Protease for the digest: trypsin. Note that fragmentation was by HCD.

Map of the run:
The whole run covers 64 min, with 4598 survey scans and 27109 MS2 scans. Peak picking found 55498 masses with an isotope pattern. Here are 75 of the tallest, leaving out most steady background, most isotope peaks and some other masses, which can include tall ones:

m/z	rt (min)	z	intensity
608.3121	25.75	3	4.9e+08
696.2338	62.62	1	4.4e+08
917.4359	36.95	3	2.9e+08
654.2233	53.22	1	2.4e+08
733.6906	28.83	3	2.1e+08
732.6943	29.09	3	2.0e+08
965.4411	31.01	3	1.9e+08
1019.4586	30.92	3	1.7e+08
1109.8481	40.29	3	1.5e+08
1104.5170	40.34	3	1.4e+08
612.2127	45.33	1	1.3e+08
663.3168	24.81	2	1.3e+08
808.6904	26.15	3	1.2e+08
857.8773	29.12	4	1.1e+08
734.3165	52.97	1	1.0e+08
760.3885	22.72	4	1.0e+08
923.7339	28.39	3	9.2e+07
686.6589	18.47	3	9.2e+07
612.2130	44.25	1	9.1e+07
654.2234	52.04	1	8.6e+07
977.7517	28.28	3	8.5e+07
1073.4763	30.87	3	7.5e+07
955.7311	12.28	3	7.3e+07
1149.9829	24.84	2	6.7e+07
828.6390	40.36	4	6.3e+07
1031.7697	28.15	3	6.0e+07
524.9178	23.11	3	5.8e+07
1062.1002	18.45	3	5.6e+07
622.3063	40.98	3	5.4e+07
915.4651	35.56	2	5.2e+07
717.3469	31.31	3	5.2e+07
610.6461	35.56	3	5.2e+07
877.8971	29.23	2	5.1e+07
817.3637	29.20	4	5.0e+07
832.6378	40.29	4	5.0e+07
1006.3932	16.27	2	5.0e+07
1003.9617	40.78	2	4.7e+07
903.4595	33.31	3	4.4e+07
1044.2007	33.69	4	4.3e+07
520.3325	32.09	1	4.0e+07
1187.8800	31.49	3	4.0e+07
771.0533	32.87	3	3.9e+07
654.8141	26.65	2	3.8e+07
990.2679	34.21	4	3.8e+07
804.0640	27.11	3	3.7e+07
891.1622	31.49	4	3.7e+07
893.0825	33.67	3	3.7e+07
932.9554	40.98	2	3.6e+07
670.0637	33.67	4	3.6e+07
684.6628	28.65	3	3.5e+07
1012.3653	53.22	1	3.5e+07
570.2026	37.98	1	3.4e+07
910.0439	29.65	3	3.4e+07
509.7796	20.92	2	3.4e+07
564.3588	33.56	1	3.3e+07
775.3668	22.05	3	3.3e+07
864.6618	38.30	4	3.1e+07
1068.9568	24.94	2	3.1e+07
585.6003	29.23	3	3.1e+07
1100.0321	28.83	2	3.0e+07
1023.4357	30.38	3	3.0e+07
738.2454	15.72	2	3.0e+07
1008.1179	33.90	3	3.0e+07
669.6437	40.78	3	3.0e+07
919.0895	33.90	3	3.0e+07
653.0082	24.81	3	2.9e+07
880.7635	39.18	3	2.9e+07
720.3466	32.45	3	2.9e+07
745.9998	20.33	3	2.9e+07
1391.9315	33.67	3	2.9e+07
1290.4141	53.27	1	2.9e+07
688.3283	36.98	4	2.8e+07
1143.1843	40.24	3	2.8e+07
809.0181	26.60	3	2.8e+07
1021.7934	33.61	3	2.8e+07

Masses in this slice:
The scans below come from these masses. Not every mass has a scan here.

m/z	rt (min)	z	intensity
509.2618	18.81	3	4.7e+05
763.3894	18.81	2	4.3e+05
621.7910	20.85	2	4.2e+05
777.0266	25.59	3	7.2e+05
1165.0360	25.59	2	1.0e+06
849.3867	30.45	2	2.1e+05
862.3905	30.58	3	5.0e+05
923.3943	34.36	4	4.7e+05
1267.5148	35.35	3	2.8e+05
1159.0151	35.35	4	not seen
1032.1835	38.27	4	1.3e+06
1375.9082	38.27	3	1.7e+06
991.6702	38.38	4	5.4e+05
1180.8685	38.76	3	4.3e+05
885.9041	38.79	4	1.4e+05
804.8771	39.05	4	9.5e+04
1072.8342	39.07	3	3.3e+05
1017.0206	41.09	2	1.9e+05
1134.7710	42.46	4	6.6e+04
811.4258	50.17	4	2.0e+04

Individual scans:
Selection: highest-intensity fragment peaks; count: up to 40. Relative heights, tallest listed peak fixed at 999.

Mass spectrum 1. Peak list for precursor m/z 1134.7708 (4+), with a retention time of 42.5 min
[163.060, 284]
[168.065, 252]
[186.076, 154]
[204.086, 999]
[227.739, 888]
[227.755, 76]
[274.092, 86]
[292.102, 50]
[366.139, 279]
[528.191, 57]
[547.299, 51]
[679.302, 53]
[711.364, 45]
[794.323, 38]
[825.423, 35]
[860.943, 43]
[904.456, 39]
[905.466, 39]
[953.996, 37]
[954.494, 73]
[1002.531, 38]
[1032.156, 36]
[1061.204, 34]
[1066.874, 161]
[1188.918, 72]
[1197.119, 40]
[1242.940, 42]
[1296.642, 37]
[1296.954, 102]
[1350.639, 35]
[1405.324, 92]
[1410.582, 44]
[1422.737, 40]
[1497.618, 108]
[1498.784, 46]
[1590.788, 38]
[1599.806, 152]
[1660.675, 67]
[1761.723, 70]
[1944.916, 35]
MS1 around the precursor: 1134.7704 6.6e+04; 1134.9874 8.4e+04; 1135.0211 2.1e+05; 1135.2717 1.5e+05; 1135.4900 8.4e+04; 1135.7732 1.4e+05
What each peak is: none
Sequences that fit: no reliable match

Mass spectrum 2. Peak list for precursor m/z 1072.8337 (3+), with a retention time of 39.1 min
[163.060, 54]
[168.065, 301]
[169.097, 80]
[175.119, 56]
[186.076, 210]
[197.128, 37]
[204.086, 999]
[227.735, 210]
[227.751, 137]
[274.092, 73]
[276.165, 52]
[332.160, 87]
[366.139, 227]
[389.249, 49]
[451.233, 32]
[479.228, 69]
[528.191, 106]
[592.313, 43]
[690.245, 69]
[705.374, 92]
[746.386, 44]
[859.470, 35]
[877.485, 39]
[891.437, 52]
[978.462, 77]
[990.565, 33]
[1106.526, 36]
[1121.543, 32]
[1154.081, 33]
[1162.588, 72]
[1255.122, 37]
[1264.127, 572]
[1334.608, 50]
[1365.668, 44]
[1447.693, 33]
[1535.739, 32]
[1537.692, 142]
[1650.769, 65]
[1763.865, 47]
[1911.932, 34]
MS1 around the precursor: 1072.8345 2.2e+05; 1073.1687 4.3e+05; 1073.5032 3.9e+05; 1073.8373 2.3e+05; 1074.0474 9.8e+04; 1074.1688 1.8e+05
What each peak is: 175.119 y1 +R | 276.165 y2 +T | 389.249 y3 +I | 705.374 y6 +GC(cam)V | 891.437 y8 +GE | 978.462 y9 +S | 1106.526 y10 +Q | 1334.608 y13 +GGN | 1447.693 y14 +L | 877.485 b8 | 990.565 b9 +L | 197.128 b2-H2O | 746.386 b7-H2O | 859.470 b8-H2O | 168.065 HexNAc-2H2O oxonium | 186.076 HexNAc-H2O oxonium | 204.086 HexNAc oxonium | 366.139 HexHexNAc oxonium | 528.191 Hex2HexNAc oxonium | 1162.588 Y0++ | 1264.127 Y1++ | 1365.668 Y2++ | 169.097 int AP | 332.160 int PAY | 479.228 int PAYF | 592.313 int PAYFI
Sequences that fit:
#1 ITAPAYFILGGNQSGEGC(cam)VITR with an N-glycan of about 892 Da, composition not settled (90%)

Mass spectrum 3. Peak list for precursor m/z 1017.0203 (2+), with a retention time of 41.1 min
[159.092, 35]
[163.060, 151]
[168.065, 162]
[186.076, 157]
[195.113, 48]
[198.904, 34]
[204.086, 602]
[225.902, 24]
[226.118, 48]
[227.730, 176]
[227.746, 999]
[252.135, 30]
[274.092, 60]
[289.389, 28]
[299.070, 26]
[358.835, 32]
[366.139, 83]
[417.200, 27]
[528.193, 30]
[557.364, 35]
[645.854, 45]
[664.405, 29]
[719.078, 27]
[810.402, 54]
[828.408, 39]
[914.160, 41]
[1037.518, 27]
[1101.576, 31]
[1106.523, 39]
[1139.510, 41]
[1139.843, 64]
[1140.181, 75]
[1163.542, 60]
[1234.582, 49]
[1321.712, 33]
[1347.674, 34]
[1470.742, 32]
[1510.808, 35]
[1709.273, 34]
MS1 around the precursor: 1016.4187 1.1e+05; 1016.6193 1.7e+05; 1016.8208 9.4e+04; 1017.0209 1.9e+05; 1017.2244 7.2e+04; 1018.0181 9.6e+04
What each peak is: 1106.523 y11 | 1163.542 y12 +G | 1234.582 y13 +A | 1347.674 y14 +L
Sequences that fit:
#1 SGSIVELLAGGGSSC(cam)SPVLSR (50%)
#2 SGSIVELIAGGGSSC(cam)SPVLSR (5%)
#3 other (45%)

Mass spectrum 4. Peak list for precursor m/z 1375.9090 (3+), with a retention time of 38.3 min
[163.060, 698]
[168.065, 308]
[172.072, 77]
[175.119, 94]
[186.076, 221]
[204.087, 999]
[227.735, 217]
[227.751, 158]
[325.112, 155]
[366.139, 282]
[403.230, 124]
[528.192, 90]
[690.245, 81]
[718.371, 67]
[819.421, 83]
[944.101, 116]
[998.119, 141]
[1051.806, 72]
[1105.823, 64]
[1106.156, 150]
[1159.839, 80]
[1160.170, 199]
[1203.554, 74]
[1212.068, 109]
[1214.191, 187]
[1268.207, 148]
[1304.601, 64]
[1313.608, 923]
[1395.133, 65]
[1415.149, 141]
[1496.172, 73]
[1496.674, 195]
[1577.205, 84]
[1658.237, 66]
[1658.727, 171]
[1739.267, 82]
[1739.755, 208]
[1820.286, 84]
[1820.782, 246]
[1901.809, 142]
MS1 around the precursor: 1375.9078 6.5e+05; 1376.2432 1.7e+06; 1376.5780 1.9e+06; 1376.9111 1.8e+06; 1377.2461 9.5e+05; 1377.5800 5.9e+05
What each peak is: 175.119 y1 +R | 403.230 y3 +VE | 718.371 y6 +SLD | 819.421 y7 +T | 172.072 b2 +GN | 168.065 HexNAc-2H2O oxonium | 186.076 HexNAc-H2O oxonium | 204.087 HexNAc oxonium | 366.139 HexHexNAc oxonium | 528.192 Hex2HexNAc oxonium | 1051.806 Y4+++ | 1105.823 Y5+++ | 1212.068 Y0++ | 1313.608 Y1++ | 1415.149 Y2++ | 1496.172 Y3++ | 1577.205 Y4++ | 1658.237 Y5++ | 1106.156 Y5+++ M+1 | 1496.674 Y3++ M+1 | 1658.727 Y5++ M+1
Sequences that fit:
#1 GNYDFVEAMIVNNHTSLDVER carrying about 1703 Da of N-glycan of unsettled composition (90%)

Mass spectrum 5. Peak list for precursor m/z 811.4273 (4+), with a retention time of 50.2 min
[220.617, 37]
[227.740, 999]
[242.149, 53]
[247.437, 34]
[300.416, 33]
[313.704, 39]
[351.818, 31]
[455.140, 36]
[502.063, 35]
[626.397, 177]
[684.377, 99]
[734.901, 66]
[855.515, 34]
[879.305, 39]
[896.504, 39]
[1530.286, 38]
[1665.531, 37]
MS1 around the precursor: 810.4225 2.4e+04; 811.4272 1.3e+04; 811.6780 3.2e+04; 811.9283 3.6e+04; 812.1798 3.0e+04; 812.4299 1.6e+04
What each peak is: 626.397 y6 | 313.704 y6++ | 684.377 y14++ | 734.901 y15++ +T | 242.149 b3 +AAV | 896.504 b8
Sequences that fit:
#1 AAVLVQQWVSYADTELTPAAC(cam)GATLPALGLR (60%)
#2 other (40%)

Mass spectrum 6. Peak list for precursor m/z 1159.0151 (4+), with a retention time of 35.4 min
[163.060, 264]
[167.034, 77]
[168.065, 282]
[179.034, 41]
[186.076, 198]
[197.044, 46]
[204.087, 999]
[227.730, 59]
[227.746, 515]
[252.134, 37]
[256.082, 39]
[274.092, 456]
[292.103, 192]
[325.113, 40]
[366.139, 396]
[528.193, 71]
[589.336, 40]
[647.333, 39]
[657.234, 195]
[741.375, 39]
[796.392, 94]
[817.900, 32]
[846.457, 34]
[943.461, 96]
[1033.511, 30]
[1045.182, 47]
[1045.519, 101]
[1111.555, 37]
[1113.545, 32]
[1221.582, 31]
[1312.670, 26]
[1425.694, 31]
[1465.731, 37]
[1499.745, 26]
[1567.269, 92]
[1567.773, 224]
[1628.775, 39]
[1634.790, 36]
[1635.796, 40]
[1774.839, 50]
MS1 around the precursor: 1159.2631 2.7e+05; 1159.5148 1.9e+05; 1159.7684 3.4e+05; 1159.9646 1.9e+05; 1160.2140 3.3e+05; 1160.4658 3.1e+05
What each peak is: none
Sequences that fit: unassigned

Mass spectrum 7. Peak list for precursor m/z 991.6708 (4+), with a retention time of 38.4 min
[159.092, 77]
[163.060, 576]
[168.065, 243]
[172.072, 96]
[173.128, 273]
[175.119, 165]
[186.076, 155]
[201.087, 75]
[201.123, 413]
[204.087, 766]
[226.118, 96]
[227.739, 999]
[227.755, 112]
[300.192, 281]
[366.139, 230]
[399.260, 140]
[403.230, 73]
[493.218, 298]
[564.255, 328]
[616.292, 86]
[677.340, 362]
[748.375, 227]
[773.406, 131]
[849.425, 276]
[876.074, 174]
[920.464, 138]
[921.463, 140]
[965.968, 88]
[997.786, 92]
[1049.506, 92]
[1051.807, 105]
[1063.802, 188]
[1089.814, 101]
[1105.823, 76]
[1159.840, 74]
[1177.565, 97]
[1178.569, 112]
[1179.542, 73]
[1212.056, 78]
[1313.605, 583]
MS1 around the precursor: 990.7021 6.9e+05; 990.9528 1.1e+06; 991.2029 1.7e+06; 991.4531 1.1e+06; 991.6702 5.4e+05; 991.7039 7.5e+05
What each peak is: none
Sequences that fit: not identified

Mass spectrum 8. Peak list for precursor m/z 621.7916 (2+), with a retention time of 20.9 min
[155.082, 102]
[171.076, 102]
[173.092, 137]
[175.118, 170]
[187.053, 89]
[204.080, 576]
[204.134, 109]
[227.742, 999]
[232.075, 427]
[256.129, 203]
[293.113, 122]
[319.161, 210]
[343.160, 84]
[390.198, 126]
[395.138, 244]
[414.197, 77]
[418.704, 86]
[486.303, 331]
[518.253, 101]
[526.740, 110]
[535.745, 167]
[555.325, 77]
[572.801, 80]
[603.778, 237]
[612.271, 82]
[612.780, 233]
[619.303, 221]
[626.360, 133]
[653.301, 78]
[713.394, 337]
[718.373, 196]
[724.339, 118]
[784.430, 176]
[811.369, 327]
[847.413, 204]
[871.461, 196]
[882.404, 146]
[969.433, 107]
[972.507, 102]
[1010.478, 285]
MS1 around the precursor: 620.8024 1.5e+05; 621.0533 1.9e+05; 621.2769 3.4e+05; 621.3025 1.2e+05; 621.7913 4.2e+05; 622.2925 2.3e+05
What each peak is: 175.118 y1 +R | 486.303 y4 +PTL | 653.301 y5 +S(ph) | 724.339 y6 +A | 811.369 y7 +S | 882.404 y8 +A | 969.433 y9 +S | 535.745 y10++ +T | 173.092 b2 +AT | 555.325 y5-H3PO4 | 626.360 y6-H3PO4 | 713.394 y7-H3PO4 | 784.430 y8-H3PO4 | 871.461 y9-H3PO4 | 972.507 y10-H3PO4 | 526.740 y10-H2O++ | 155.082 b2-H2O | 256.129 b3-H2O | 343.160 b4-H2O | 414.197 b5-H2O | 572.801 parent-H3PO4++ | 612.780 parent-H2O++
Sequences that fit:
#1 ATTSASAS(ph)PTLR (99%)

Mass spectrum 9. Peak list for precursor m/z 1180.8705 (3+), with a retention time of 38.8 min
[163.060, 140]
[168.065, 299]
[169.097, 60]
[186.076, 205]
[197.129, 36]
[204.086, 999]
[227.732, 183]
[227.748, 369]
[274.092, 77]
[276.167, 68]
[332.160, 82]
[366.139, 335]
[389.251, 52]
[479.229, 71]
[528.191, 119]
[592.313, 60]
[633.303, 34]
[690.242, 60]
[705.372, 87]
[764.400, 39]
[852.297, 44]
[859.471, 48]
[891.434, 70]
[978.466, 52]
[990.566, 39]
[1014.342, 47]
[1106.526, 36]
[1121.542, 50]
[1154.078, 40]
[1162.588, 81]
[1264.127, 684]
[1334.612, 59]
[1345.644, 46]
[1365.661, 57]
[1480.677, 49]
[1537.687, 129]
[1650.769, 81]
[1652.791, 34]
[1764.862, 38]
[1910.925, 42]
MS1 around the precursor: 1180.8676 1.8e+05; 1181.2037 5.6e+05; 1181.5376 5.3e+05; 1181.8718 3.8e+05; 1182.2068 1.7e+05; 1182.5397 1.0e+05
What each peak is: 276.167 y2 +TR | 389.251 y3 +I | 705.372 y6 +GC(cam)V | 891.434 y8 +GE | 978.466 y9 +S | 1106.526 y10 +Q | 1334.612 y13 +GGN | 764.400 b7 | 990.566 b9 +IL | 197.129 b2-H2O | 859.471 b8-H2O | 168.065 HexNAc-2H2O oxonium | 186.076 HexNAc-H2O oxonium | 204.086 HexNAc oxonium | 366.139 HexHexNAc oxonium | 528.191 Hex2HexNAc oxonium | 1162.588 Y0++ | 1264.127 Y1++ | 1365.661 Y2++ | 169.097 int AP | 332.160 int PAY | 479.229 int PAYF | 592.313 int PAYFI
Sequences that fit:
#1 ITAPAYFILGGNQSGEGC(cam)VITR, glycosylated (about 1216 Da of glycan, composition uncertain) (90%)

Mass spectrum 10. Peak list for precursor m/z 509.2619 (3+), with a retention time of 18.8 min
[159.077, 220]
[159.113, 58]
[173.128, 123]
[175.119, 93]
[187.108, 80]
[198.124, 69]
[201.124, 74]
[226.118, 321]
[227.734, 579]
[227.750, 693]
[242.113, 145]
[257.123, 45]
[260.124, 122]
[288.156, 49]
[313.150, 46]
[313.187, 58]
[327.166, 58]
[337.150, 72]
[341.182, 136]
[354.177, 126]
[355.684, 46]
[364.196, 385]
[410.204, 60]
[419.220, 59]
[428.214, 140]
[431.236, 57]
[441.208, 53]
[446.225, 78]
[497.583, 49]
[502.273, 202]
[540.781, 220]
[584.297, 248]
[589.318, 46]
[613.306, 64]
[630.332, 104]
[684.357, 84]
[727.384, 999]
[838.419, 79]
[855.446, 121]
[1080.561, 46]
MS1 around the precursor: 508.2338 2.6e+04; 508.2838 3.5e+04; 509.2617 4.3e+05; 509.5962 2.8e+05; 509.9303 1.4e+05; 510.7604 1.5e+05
What each peak is: 175.119 y1 +R | 431.236 y3 +QQ | 502.273 y4 +A | 630.332 y5 +Q | 727.384 y6 +P | 364.196 y6++ | 855.446 y7 +Q | 1080.561 y9 +PQ | 540.781 y9++ | 584.297 y10++ +S | 684.357 y12++ +TV | 159.077 b2 +SA | 260.124 b3 +T | 446.225 b5 +VS | 613.306 y5-NH3 | 355.684 y6-NH3++ | 838.419 y7-NH3 | 242.113 b3-H2O | 341.182 b4-H2O | 428.214 b5-H2O | 159.113 int VS-CO | 173.128 int TV-CO | 187.108 int VS | 198.124 int PQ-CO | 201.124 int TV | 226.118 int PQ | 257.123 int QQ | 288.156 int TVS | 313.150 int SPQ | 354.177 int PQQ | 441.208 int SPQQ
Sequences that fit:
#1 SATVSPQQPQAQQR (99%)

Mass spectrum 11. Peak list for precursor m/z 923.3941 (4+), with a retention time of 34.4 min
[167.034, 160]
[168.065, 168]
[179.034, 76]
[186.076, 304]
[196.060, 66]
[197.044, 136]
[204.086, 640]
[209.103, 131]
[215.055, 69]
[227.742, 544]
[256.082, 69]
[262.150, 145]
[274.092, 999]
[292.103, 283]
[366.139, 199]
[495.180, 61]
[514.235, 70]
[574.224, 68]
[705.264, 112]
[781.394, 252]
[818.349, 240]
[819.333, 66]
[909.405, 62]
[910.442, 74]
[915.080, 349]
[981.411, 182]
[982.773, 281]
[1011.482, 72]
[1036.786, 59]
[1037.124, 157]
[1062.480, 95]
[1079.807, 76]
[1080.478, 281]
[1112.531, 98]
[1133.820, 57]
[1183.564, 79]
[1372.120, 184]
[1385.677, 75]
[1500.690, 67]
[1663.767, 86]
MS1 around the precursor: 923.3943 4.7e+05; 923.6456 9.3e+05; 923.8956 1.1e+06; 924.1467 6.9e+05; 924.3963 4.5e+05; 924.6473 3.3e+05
What each peak is: 262.150 y2 +SR | 514.235 y4 +HD | 781.394 y7 +PAV | 910.442 y8 +E | 1011.482 y9 +T | 1112.531 y10 +T | 1183.564 y11 +A | 1500.690 y14 +DTT | 1663.767 y15 +Y | 209.103 b2 +AH | 574.224 b5 +SDY | 705.264 b6 +M | 818.349 b7 +L | 981.411 b8 +Y | 1080.478 b9 +V | 168.065 HexNAc-2H2O oxonium | 186.076 HexNAc-H2O oxonium | 204.086 HexNAc oxonium | 274.092 NeuAc-H2O oxonium | 292.103 NeuAc oxonium | 366.139 HexHexNAc oxonium | 915.080 Y0+++ | 982.773 Y1+++ | 1372.120 Y0++
Sequences that fit:
#1 AHSDYMLYVYDTTATTEPAVHDSR and O-linked sugar of composition HexNAc1Hex1NeuAc2 (+947.323 Da), position not fixed by the fragments (90%)

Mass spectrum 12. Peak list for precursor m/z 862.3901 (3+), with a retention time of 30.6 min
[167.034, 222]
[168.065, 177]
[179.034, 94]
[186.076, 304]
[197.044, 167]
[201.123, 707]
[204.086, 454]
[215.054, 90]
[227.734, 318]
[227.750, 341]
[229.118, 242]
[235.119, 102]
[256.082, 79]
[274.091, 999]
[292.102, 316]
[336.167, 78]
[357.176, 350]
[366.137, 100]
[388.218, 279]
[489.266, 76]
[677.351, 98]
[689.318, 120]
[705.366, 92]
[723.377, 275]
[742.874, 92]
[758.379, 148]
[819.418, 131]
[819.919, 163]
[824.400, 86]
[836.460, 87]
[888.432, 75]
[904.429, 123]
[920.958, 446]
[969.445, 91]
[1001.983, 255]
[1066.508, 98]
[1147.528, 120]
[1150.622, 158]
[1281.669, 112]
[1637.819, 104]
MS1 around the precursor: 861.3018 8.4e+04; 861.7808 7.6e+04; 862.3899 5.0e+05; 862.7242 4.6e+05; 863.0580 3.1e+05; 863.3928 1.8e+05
What each peak is: 388.218 y4 | 489.266 y5 +T | 723.377 y7 +PH | 836.460 y8 +L | 1150.622 y12 | 1281.669 y13 +M | 705.366 y14++ +Q | 229.118 b2 +DI | 357.176 b3 +Q | 201.123 a2 | 168.065 HexNAc-2H2O oxonium | 186.076 HexNAc-H2O oxonium | 204.086 HexNAc oxonium | 274.091 NeuAc-H2O oxonium | 292.102 NeuAc oxonium | 366.137 HexHexNAc oxonium | 819.418 Y0++ | 920.958 Y1++ | 1637.819 Y0 | 235.119 int PH | 336.167 int PHT | 819.919 Y0++ M+1
Sequences that fit:
#1 DIQMGSAVLPHTPGSK + O-linked sugar of composition HexNAc1Hex1NeuAc2 (+947.323 Da) (site open) (90%)

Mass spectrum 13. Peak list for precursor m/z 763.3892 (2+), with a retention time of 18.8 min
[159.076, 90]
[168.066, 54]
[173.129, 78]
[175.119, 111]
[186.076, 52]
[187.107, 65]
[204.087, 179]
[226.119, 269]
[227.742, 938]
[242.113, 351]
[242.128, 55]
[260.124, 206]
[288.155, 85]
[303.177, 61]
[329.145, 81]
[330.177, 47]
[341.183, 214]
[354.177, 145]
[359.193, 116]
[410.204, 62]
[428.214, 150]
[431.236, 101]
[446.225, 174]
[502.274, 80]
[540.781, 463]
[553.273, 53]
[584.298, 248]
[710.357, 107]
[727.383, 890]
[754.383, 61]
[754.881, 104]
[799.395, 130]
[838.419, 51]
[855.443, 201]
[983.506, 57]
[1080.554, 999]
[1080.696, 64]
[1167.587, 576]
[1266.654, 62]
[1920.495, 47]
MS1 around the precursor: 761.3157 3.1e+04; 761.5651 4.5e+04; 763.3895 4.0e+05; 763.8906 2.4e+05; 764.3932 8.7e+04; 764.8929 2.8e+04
The same neutral mass as scan 10, at another charge and at about the same time. Shared peaks include scan 10's y1, y3, y4, y6, y7, y9, y9++ and y10++.
What each peak is: 175.119 y1 +R | 303.177 y2 +Q | 431.236 y3 +Q | 502.274 y4 +A | 727.383 y6 +PQ | 855.443 y7 +Q | 983.506 y8 +Q | 1080.554 y9 +P | 540.781 y9++ | 1167.587 y10 +S | 584.298 y10++ | 1266.654 y11 +V | 159.076 b2 +SA | 260.124 b3 +T | 359.193 b4 +V | 446.225 b5 +S | 799.395 b8 +PQQ | 710.357 y6-NH3 | 838.419 y7-NH3 | 242.113 b3-H2O | 341.183 b4-H2O | 428.214 b5-H2O | 754.383 parent-H2O++ | 754.881 parent-NH3++ | 187.107 int VS | 226.119 int PQ | 288.155 int TVS | 354.177 int PQQ | 553.273 int PQAQQ
Sequences that fit:
#1 SATVSPQQPQAQQR (99%)

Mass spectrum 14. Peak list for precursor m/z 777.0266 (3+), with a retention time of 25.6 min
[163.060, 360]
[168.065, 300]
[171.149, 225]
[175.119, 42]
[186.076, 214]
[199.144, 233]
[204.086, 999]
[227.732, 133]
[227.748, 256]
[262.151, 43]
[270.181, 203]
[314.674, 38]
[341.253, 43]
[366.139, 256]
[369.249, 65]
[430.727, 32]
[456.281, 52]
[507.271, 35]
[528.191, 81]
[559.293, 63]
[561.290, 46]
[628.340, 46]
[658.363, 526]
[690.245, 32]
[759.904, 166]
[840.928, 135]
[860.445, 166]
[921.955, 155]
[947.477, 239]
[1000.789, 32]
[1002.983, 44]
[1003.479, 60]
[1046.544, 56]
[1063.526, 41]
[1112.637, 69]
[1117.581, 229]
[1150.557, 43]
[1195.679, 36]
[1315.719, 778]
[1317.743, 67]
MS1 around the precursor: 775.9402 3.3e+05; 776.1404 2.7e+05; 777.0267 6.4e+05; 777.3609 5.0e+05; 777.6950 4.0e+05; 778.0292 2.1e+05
What each peak is: 175.119 y1 +R | 262.151 y2 +S | 199.144 b2 +VV | 270.181 b3 +A | 369.249 b4 +V | 456.281 b5 +S | 171.149 a2 | 341.253 a4 | 168.065 HexNAc-2H2O oxonium | 186.076 HexNAc-H2O oxonium | 204.086 HexNAc oxonium | 366.139 HexHexNAc oxonium | 528.191 Hex2HexNAc oxonium | 658.363 Y1++ | 759.904 Y2++ | 840.928 Y3++ | 921.955 Y4++ | 1002.983 Y5++ | 1112.637 Y0 | 1315.719 Y1 | 1003.479 Y5++ M+1
Sequences that fit:
#1 VVAVSPAN(HexNAc2Hex5)ISR (90%)

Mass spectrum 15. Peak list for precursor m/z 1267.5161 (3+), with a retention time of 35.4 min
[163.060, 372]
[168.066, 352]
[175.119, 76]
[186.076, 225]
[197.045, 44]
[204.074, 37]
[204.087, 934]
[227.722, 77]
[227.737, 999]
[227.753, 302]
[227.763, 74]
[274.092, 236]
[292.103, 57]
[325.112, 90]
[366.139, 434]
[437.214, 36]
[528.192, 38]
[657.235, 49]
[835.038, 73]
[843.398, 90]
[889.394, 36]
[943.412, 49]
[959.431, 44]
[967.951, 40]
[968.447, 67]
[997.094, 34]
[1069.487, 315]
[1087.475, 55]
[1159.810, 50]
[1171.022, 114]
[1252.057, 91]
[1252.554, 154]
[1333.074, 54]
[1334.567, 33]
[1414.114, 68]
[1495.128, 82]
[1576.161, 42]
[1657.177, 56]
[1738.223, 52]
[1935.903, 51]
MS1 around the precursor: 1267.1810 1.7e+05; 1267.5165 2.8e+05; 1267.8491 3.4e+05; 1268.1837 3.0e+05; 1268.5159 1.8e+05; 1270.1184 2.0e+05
What each peak is: 175.119 y1 +R | 437.214 y3 +FD | 843.398 y6 +YKD | 1087.475 y8 +ED | 168.066 HexNAc-2H2O oxonium | 186.076 HexNAc-H2O oxonium | 204.087 HexNAc oxonium | 366.139 HexHexNAc oxonium | 528.192 Hex2HexNAc oxonium | 835.038 Y3+++ | 967.951 Y0++ | 1069.487 Y1++ | 1171.022 Y2++ | 1252.057 Y3++ | 1333.074 Y4++ | 1414.114 Y5++ | 968.447 Y0++ M+1 | 1252.554 Y3++ M+1
Sequences that fit:
#1 VWNSTFIEDYKDFDR, glycosylated (about 1865 Da of glycan, composition uncertain), taking the precursor as the M+1 isotope peak (90%)

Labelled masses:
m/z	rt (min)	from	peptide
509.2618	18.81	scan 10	SATVSPQQPQAQQR
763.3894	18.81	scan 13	SATVSPQQPQAQQR
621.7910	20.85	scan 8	ATTSASAS(ph)PTLR
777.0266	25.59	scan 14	VVAVSPAN(HexNAc2Hex5)ISR
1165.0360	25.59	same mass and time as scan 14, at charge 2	VVAVSPAN(HexNAc2Hex5)ISR
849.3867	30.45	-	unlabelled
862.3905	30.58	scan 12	DIQMGSAVLPHTPGSK plus O-linked sugar of composition HexNAc1Hex1NeuAc2 (+947.323 Da), site not determined
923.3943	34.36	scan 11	AHSDYMLYVYDTTATTEPAVHDSR, carrying O-linked sugar of composition HexNAc1Hex1NeuAc2 (+947.323 Da) at an undetermined site
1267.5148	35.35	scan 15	VWNSTFIEDYKDFDR plus an N-glycan near 1865 Da; its composition is open, taking the precursor as the M+1 isotope peak
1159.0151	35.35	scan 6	unlabelled
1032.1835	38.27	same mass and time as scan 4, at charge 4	GNYDFVEAMIVNNHTSLDVER plus an N-glycan near 1703 Da; its composition is open
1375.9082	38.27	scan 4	GNYDFVEAMIVNNHTSLDVER with an N-glycan of about 1703 Da, composition not settled
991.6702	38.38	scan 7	unlabelled
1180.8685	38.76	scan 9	ITAPAYFILGGNQSGEGC(cam)VITR with an N-glycan of about 1216 Da, composition not settled
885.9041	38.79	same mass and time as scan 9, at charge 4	ITAPAYFILGGNQSGEGC(cam)VITR carrying about 1216 Da of N-glycan of unsettled composition
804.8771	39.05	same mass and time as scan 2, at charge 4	ITAPAYFILGGNQSGEGC(cam)VITR plus an N-glycan near 892 Da; its composition is open
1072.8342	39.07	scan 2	ITAPAYFILGGNQSGEGC(cam)VITR with an N-glycan of about 892 Da, composition not settled
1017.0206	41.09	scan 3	SGSIVELLAGGGSSC(cam)SPVLSR (uncertain)
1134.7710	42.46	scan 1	unlabelled
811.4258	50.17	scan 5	AAVLVQQWVSYADTELTPAAC(cam)GATLPALGLR (uncertain)